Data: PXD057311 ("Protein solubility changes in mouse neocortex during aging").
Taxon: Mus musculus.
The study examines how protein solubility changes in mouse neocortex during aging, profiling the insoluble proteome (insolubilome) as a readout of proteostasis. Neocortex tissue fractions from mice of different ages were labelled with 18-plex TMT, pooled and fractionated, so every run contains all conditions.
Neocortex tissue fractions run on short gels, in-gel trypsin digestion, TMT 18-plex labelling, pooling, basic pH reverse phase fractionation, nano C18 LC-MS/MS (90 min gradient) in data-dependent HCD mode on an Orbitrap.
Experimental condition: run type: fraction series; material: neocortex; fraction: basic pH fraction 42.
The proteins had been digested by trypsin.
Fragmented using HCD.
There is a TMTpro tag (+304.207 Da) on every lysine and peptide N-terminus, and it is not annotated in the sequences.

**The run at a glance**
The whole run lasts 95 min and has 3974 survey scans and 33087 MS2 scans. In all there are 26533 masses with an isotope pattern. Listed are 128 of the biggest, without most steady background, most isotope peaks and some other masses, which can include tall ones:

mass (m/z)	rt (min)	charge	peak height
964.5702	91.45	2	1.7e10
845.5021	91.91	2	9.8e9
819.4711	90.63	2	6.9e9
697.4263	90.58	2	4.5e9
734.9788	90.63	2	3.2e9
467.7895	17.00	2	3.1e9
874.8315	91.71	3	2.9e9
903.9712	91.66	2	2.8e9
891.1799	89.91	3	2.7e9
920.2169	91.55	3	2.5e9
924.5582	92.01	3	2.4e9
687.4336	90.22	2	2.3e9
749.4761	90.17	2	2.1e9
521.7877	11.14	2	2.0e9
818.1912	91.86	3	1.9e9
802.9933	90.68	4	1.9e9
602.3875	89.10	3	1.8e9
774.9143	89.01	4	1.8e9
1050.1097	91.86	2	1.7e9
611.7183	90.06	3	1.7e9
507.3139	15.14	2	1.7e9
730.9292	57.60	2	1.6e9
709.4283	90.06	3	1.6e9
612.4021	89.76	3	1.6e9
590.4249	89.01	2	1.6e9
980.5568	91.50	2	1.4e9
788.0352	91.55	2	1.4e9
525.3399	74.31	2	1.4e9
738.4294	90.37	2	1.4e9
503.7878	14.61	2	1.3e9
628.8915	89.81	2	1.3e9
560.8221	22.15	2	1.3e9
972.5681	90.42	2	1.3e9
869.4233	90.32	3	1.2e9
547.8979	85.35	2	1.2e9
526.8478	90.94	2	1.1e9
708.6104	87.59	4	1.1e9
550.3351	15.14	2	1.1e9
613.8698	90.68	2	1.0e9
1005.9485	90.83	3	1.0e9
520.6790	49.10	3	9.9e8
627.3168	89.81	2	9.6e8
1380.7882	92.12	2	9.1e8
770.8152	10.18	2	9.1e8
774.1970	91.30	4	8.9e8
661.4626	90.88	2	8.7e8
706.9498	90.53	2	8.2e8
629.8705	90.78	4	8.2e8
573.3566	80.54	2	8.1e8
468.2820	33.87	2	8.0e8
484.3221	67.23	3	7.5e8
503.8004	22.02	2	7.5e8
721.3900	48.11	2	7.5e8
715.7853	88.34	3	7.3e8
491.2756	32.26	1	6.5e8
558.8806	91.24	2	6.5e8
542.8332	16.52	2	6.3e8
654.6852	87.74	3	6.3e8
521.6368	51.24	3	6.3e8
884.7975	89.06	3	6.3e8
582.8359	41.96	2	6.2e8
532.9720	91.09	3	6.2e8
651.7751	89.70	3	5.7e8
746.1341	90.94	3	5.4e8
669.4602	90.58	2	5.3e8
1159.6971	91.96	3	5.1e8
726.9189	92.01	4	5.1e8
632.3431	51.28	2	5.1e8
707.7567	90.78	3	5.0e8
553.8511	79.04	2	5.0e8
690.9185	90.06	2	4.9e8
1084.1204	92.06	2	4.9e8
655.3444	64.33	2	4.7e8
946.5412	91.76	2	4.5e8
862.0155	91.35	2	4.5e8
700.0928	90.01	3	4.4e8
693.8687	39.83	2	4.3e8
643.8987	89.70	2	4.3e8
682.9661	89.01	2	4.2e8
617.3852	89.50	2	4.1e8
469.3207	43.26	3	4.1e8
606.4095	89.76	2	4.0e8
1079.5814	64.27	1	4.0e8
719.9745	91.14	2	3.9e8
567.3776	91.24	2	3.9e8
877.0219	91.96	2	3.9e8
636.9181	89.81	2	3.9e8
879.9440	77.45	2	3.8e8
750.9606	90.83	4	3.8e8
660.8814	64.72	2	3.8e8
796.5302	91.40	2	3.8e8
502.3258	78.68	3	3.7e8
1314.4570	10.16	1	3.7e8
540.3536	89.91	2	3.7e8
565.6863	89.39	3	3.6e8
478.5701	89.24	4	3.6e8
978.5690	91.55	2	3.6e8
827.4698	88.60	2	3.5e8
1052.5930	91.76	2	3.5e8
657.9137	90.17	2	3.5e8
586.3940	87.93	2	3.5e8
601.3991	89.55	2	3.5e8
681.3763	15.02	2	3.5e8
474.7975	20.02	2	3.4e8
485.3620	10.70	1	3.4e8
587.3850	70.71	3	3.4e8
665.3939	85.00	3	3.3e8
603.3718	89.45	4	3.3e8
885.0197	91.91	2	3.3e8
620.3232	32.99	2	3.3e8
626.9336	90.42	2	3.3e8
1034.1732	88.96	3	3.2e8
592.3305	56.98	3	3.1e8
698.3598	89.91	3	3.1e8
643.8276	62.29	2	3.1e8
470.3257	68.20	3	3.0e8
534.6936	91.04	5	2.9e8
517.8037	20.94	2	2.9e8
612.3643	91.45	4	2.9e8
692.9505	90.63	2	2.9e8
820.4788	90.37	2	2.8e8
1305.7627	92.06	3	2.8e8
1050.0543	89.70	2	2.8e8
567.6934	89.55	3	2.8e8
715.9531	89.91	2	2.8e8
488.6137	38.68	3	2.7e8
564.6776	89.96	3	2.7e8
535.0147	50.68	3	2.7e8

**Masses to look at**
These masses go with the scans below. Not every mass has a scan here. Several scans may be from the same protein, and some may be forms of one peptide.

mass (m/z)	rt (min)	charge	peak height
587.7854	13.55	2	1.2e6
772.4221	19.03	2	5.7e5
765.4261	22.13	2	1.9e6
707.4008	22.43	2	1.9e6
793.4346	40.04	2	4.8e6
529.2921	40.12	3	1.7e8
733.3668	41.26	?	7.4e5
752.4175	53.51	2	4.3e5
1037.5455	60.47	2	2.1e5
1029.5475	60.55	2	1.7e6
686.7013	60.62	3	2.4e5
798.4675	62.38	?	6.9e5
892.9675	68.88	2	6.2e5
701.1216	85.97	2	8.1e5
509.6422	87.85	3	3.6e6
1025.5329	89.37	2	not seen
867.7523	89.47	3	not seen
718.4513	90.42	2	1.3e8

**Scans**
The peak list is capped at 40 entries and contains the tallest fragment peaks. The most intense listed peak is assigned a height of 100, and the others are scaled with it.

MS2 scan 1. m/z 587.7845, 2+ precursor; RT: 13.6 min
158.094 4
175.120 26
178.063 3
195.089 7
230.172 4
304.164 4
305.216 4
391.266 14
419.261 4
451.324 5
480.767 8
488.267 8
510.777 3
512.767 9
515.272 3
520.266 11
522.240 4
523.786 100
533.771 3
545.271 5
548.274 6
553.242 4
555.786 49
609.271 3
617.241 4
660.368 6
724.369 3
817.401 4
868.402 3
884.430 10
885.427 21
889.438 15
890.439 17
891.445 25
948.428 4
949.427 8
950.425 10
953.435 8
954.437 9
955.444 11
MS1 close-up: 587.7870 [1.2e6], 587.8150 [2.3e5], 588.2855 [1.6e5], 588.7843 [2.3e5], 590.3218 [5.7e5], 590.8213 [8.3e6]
Interpreted peaks: y1 +R = 175.120, y2 +E = 304.164, y4 +AM(+15.99) = 522.240, y5 +S = 609.271, b1 +N = 419.261, b4 +M(+15.99)SA = 724.369, y1-NH3 = 158.094, y5-CH4SO = 545.271, b4-CH4SO = 660.368, a1 = 391.266, precursor-CH4SO^2 = 555.786, intact tag = 305.216
Likeliest peptide: NM(+15.99)SAM(+15.99)ER, 99%
Source protein: Actin-related protein 2/3 complex subunit 1A (Arpc1a, Q9R0Q6)

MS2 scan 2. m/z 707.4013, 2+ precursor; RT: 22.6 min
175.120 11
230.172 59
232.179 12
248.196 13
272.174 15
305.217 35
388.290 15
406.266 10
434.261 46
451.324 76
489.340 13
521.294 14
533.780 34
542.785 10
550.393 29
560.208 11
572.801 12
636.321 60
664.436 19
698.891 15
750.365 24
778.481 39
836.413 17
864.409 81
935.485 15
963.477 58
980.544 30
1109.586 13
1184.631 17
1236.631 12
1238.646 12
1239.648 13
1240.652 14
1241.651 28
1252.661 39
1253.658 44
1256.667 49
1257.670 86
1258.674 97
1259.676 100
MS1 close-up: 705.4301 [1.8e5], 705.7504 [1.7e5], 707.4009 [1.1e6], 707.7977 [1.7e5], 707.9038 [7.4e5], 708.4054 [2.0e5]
Interpreted peaks: y1 +K = 451.324, y2 +V = 550.393, y3 +N = 664.436, y4 +N = 778.481, y6 +SD = 980.544, b1 +E = 434.261, b2 +S = 521.294, b3 +D = 636.321, b4 +N = 750.365, b5 +N = 864.409, b6 +V = 963.477, a1 = 406.266, a5 = 836.413, a6 = 935.485, precursor-NH3^2 = 698.891, intact tag = 305.217
Likeliest peptide: ESDNNVK, 99%
Source protein: Coatomer subunit beta (Copb1, Q9JIF7)

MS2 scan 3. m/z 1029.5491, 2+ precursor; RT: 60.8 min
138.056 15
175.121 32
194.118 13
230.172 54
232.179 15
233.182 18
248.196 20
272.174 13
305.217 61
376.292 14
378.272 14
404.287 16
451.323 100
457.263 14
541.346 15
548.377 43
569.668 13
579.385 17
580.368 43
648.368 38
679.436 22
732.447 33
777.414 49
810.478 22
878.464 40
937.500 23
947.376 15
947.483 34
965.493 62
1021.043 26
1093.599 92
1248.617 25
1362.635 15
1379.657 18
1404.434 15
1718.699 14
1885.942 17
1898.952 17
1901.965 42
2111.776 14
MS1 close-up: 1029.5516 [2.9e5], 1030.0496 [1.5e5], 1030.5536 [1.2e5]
Interpreted peaks: y1 +K = 451.323, y2 +E = 580.368, y3 +V = 679.436, y4 +M = 810.478, y7 +PGE = 1093.599, b3 +TNQ = 648.368, b4 +E = 777.414, b5 +T = 878.464, b6 +S = 965.493, b9 +PGE = 1248.617, b10 +M = 1379.657, b6-H2O = 947.483, b10-NH3 = 1362.635, a1 = 378.272, a6 = 937.500, precursor-NH3^2 = 1021.043, intact tag = 305.217
Likeliest peptide: TNQETSPGEMVEK, 99%
Source protein: DENN domain containing 4A (Dennd4a, E9Q8V6)

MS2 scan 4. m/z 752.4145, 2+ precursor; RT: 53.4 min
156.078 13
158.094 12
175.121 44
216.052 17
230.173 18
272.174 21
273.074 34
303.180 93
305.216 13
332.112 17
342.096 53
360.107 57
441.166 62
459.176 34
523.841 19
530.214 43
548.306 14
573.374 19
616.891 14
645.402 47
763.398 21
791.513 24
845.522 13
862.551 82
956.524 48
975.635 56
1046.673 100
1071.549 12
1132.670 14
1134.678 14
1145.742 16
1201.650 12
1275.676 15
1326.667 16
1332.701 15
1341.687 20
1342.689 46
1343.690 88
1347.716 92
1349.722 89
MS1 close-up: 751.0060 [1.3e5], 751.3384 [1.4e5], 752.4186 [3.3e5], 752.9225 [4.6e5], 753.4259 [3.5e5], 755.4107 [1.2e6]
Interpreted peaks: y1 +R = 175.121, y3 +GA = 303.180, y10 = 956.524, y11 +D = 1071.549, b2 +QD = 548.306, b5 +SAG = 763.398, b9 = 1201.650, y1-NH3 = 158.094, intact tag = 305.216
Likeliest peptide: QDSAGPILDGAR, 90%
Source protein: Cingulin-like protein 1 (Cgnl1, Q6AW69)

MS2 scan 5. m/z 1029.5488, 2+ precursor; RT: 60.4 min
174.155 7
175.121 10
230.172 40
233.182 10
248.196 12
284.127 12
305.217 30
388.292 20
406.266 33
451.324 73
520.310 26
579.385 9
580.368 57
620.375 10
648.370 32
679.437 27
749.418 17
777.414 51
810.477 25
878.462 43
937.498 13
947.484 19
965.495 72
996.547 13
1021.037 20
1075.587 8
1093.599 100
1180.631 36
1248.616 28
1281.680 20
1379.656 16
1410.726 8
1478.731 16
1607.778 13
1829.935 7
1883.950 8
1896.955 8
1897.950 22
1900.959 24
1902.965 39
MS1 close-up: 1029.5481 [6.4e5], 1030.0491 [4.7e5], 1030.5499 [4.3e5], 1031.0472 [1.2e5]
The same precursor as scan 3 and at about the same time. Recurring here: scan 3's b6, b9, b10, y1, y2, y3, y4 and y7.
Interpreted peaks: y1 +K = 451.324, y2 +E = 580.368, y3 +V = 679.437, y4 +M = 810.477, y6 +GE = 996.547, y7 +P = 1093.599, y8 +S = 1180.631, y9 +T = 1281.680, y10 +E = 1410.726, b1 +T = 406.266, b2 +N = 520.310, b3 +Q = 648.370, b4 +E = 777.414, b5 +T = 878.462, b6 +S = 965.495, b9 +PGE = 1248.616, b10 +M = 1379.656, b11 +V = 1478.731, b12 +E = 1607.778, y7-H2O = 1075.587, b6-H2O = 947.484, a3 = 620.375, a4 = 749.418, a6 = 937.498, precursor-NH3^2 = 1021.037, int. PGE = 284.127, intact tag = 305.217
Likeliest peptide: TNQETSPGEMVEK, 99%
Source protein: DENN domain containing 4A (Dennd4a, E9Q8V6)

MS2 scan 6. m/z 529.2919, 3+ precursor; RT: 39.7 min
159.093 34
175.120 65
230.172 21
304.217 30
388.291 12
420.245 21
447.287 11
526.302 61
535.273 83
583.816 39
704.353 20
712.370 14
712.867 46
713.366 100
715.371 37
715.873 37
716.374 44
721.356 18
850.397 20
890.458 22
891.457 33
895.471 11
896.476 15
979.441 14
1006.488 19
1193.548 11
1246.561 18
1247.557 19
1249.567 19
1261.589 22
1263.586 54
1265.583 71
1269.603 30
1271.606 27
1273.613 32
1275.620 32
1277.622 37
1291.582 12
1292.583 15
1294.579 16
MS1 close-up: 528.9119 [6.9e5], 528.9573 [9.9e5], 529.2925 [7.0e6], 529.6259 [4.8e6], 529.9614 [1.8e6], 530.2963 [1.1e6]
Interpreted peaks: y1 +R = 175.120, y2^2 +K = 304.217, y5^2 +WEE = 526.302, y6^2 +D = 583.816, b1 +D = 420.245, b2 +D = 535.273, b3 +W = 721.356, b4 +E = 850.397, b5 +E = 979.441, imm. W = 159.093
Likeliest peptide: DDWEEKR, 99%
Source protein: Matrin-3 (Matr3, Q8K310)

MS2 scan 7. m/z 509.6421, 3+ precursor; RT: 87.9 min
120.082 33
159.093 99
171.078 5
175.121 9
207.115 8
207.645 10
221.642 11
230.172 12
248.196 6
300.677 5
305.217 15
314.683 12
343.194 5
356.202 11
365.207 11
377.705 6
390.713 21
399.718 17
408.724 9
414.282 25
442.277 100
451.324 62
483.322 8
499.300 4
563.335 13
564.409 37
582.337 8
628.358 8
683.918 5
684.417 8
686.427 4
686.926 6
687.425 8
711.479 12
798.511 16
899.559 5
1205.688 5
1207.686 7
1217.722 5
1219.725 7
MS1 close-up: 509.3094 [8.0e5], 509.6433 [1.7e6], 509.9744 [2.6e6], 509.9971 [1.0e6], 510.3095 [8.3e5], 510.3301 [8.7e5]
Interpreted peaks: y1 +K = 451.324, y2 +L = 564.409, y3 +F = 711.479, y4 +S = 798.511, y5 +T = 899.559, b1 +H = 442.277, b1^2 = 221.642, b2 +W = 628.358, b2^2 = 314.683, b3^2 +T = 365.207, b4^2 +S = 408.724, b3-H2O^2 = 356.202, b4-H2O^2 = 399.718, a1 = 414.282, imm. F = 120.082, imm. W = 159.093, intact tag = 305.217
Likeliest peptide: HWTSFLK, 99%
Source protein: Semaphorin-6C (Sema6c, Q9WTM3) (or a close relative)

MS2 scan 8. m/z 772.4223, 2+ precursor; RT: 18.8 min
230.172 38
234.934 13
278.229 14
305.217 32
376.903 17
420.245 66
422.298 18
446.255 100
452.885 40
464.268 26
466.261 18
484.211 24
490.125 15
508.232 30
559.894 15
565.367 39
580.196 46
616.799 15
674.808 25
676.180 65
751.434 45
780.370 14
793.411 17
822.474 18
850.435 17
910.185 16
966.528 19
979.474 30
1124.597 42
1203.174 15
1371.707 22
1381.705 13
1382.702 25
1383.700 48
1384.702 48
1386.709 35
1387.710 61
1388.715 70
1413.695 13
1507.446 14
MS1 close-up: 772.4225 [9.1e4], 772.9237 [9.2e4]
Interpreted peaks: y3 +GGK = 565.367, y5 +GE = 751.434, y6 +A = 822.474, y8 +SG = 966.528, y10 +GT = 1124.597, b1 +D = 420.245, b6 = 793.411, b7 +G = 850.435, b8 +E = 979.474, intact tag = 305.217
Likeliest peptide: DGTSGAGEGGK, 99%
Source protein: DnaJ homolog subfamily B member 14 (Dnajb14, Q149L6)

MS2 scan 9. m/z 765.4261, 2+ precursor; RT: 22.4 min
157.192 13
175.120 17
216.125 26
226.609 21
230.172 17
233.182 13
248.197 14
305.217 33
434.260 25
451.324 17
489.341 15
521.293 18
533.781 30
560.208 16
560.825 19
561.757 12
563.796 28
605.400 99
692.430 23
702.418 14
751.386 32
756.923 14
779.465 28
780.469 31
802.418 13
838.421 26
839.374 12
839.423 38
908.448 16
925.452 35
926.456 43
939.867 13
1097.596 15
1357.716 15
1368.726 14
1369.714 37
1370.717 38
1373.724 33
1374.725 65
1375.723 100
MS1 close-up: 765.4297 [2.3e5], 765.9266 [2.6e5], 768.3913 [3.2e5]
Interpreted peaks: y1 +K = 451.324, y3 +PG = 605.400, y4 +S = 692.430, y5 +S = 779.465, b1 +E = 434.260, b2 +S = 521.293, b4 +TE = 751.386, b5 +S = 838.421, b6 +S = 925.452, intact tag = 305.217
Likeliest peptide: ESTESSPGK, 99%
Source protein: ADP-sugar pyrophosphatase (Nudt5, Q9JKX6)

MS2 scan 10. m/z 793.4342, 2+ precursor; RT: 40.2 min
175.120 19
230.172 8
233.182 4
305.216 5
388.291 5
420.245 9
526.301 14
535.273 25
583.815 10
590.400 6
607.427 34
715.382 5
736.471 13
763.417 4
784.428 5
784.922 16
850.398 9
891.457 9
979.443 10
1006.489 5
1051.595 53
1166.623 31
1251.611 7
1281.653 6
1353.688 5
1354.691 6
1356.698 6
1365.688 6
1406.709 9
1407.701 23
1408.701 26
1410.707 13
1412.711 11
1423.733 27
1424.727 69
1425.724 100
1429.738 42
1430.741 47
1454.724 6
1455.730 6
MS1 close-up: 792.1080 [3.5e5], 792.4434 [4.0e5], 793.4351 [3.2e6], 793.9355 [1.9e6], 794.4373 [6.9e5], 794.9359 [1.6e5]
Same neutral mass as scan 6, in a different charge state. The peaks in common include that scan's b1, b2, b4, b5, y1, y5^2 and y6^2.
Interpreted peaks: y1 +R = 175.120, y2 +K = 607.427, y3 +E = 736.471, y5 +WE = 1051.595, y5^2 = 526.301, y6 +D = 1166.623, y6^2 = 583.815, b1 +D = 420.245, b2 +D = 535.273, b4 +WE = 850.398, b5 +E = 979.443, y2-NH3 = 590.400, precursor-H2O^2 = 784.428, precursor-NH3^2 = 784.922, intact tag = 305.216
Likeliest peptide: DDWEEKR, 99%
Source protein: Matrin-3 (Matr3, Q8K310)

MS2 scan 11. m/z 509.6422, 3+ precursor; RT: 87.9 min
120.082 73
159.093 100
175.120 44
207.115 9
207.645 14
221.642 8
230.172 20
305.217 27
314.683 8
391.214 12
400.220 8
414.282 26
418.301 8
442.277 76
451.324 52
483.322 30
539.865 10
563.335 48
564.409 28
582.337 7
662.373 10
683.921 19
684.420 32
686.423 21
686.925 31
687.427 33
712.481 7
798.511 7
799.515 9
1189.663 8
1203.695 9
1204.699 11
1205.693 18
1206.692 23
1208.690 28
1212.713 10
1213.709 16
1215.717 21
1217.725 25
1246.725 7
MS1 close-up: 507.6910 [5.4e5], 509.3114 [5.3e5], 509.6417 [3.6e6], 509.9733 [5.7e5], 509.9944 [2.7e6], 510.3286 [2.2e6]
The same precursor as scan 7 and at about the same time. Shared peaks include that scan's b1, b1^2, b2^2, y1, y2 and y4.
Interpreted peaks: y1 +K = 451.324, y2 +L = 564.409, y4 +SF = 798.511, b1 +H = 442.277, b1^2 = 221.642, b2^2 +W = 314.683, a1 = 414.282, imm. F = 120.082, imm. W = 159.093, intact tag = 305.217
Likeliest peptide: HWTSFLK, 99%
Source protein: Semaphorin-6C (Sema6c, Q9WTM3) (or a close relative)

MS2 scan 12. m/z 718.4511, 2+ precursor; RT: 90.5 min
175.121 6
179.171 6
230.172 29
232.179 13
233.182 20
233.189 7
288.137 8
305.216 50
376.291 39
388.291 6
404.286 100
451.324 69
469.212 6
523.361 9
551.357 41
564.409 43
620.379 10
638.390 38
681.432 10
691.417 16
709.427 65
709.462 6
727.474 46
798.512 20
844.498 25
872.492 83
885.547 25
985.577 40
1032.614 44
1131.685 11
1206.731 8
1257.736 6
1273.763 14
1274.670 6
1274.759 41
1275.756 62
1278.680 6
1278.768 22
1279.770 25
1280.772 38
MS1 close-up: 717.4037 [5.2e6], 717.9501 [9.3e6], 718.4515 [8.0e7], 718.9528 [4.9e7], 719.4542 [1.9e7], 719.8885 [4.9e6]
Interpreted peaks: y1 +K = 451.324, y2 +I = 564.409, y3 +Y = 727.474, y4 +A = 798.512, y5 +S = 885.547, y6 +F = 1032.614, b1 +V = 404.286, b2 +F = 551.357, b3 +S = 638.390, b4 +A = 709.427, b5 +Y = 872.492, b6 +I = 985.577, y3-H2O = 709.462, b3-H2O = 620.379, b4-H2O = 691.417, a1 = 376.291, a2 = 523.361, a4 = 681.432, a5 = 844.498, int. FSAY = 469.212, intact tag = 305.216
Likeliest peptide: VFSAYIK, 99%
Source protein: Actin-related protein 2/3 complex subunit 1A (Arpc1a, Q9R0Q6)

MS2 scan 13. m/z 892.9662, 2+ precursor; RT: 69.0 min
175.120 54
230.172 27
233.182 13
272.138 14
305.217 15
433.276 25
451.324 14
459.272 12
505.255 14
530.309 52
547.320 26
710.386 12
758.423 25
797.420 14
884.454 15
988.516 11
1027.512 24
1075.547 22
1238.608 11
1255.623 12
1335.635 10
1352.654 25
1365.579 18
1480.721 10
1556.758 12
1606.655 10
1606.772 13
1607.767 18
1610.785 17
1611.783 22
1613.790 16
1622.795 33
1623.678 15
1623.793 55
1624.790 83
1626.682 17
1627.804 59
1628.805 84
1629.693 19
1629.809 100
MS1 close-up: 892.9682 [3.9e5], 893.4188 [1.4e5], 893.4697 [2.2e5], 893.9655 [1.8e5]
Interpreted peaks: y1 +R = 175.120, y4 +AVN = 459.272, y5 +A = 530.309, y7 +VE = 758.423, y9 +TE = 988.516, y10 +S = 1075.547, y11 +Y = 1238.608, y12 +N = 1352.654, b1 +Q = 433.276, b2 +N = 547.320, b3 +Y = 710.386, b4 +S = 797.420, b6 +TE = 1027.512, b8 +VE = 1255.623, y2-NH3 = 272.138, y12-NH3 = 1335.635, precursor-NH3^2 = 884.454, intact tag = 305.217
Likeliest peptide: QNYSTEVEAAVNR, 99%
Source protein: Ferritin light chain 1 (Ftl1, P29391)

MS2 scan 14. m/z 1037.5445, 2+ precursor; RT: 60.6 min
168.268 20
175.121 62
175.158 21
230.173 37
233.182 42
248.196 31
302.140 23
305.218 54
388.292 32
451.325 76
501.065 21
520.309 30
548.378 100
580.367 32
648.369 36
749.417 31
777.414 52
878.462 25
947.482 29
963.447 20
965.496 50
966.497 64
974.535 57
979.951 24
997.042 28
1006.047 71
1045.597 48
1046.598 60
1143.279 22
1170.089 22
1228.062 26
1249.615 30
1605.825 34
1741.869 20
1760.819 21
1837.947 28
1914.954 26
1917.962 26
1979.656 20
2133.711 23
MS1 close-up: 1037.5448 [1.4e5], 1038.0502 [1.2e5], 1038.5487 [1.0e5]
Compared with scan 3, the neutral mass is about 15.99 Da heavier. Recurring here: scan 3's b3, b4, b5, b6, y1 and y2.
Interpreted peaks: y1 +K = 451.325, y2 +E = 580.367, b2 +TN = 520.309, b3 +Q = 648.369, b4 +E = 777.414, b5 +T = 878.462, b6 +S = 965.496, y7-CH4SO = 1045.597, b6-H2O = 947.482, a4 = 749.417, intact tag = 305.218, y7-CH4SO 13C = 1046.598
Likeliest peptide: TNQETSPGEM(+15.99)VEK, 99%
Source protein: DENN domain containing 4A (Dennd4a, E9Q8V6)

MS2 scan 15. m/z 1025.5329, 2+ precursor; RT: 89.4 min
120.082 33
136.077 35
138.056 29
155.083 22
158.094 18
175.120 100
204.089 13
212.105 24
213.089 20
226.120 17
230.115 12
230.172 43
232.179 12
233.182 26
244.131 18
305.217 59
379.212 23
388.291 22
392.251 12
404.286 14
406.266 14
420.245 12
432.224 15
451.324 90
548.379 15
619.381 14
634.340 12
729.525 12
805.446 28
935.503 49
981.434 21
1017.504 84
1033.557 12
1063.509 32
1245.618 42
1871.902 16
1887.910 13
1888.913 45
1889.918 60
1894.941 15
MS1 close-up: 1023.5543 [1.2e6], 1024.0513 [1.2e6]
Interpreted peaks: y1 +R = 175.120, y3 +QE = 432.224, y8 = 1017.504, y10 +LD = 1245.618, b3 +NSL = 619.381, b5 +AD = 805.446, b7 +LD = 1033.557, y1-NH3 = 158.094, intact tag = 305.217
Likeliest peptide: NSLADLDSQLQEQER, 90%
Source protein: Isoform 2 of Pleckstrin homology domain-containing family A member 7 (Plekha7, Q3UIL6-2) (or a close relative)

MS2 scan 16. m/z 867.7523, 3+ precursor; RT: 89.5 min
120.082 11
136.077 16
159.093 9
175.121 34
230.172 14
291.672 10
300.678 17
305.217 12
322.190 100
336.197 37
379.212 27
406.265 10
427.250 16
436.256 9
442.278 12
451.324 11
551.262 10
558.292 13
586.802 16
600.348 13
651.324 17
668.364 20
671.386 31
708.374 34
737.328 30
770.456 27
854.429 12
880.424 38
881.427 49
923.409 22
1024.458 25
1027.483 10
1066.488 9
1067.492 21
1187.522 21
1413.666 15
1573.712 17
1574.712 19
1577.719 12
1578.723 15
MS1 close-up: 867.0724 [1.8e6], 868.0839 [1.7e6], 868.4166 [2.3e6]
Interpreted peaks: y1 +R = 175.121, y3 +FG = 379.212, y5 +GD = 551.262, y7 +GE = 737.328, y8 +W = 923.409, y9 +T = 1024.458, y10 +Y = 1187.522, b1 +H = 442.278, b3 +SA = 600.348, b3^2 = 300.678, b4 +A = 671.386, b4^2 = 336.197, b5 +V = 770.456, b6^2 +T = 436.256, b8^2 +ED = 558.292, b9^2 +G = 586.802, b10^2 +E = 651.324, b3-H2O^2 = 291.672, b6-H2O^2 = 427.250, imm. F = 120.082, imm. Y = 136.077, imm. W = 159.093, intact tag = 305.217
Likeliest peptide: HSAAVTEDGELYTWGEGDFGR, 99%
Source protein: HECT-type E3 ubiquitin transferase (Herc1, E9PZP8)

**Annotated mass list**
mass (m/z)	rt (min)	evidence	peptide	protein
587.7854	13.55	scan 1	NM(+15.99)SAM(+15.99)ER	Arpc1a
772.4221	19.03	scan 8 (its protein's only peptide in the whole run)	DGTSGAGEGGK	Dnajb14 (rests on one peptide)
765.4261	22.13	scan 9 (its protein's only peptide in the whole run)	ESTESSPGK	Nudt5 (rests on one peptide)
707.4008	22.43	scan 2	ESDNNVK	Copb1
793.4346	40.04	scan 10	DDWEEKR	Matr3
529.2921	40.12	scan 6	DDWEEKR	Matr3
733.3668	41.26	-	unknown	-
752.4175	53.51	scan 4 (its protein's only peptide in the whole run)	QDSAGPILDGAR	Cgnl1 (rests on one peptide)
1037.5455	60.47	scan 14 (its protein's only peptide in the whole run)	TNQETSPGEM(+15.99)VEK	Dennd4a (rests on one peptide)
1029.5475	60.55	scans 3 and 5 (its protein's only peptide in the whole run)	TNQETSPGEMVEK	Dennd4a (rests on one peptide)
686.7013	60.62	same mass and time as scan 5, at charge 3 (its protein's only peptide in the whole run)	TNQETSPGEMVEK	Dennd4a (rests on one peptide)
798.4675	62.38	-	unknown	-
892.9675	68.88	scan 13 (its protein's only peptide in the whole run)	QNYSTEVEAAVNR	Ftl1 (rests on one peptide)
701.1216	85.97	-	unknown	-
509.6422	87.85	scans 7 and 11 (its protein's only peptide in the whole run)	HWTSFLK	Sema6c (or a close relative) (rests on one peptide)
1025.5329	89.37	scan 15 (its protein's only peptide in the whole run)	NSLADLDSQLQEQER	Plekha7 (or a close relative) (rests on one peptide)
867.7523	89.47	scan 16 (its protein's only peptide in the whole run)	HSAAVTEDGELYTWGEGDFGR	Herc1 (rests on one peptide)
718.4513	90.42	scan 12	VFSAYIK	Arpc1a

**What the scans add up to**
- Scans 1 and 12: 2 peptides of Actin-related protein 2/3 complex subunit 1A (Arpc1a, Q9R0Q6). These scans cover residues 168-174 and 296-302 of its 370 residues.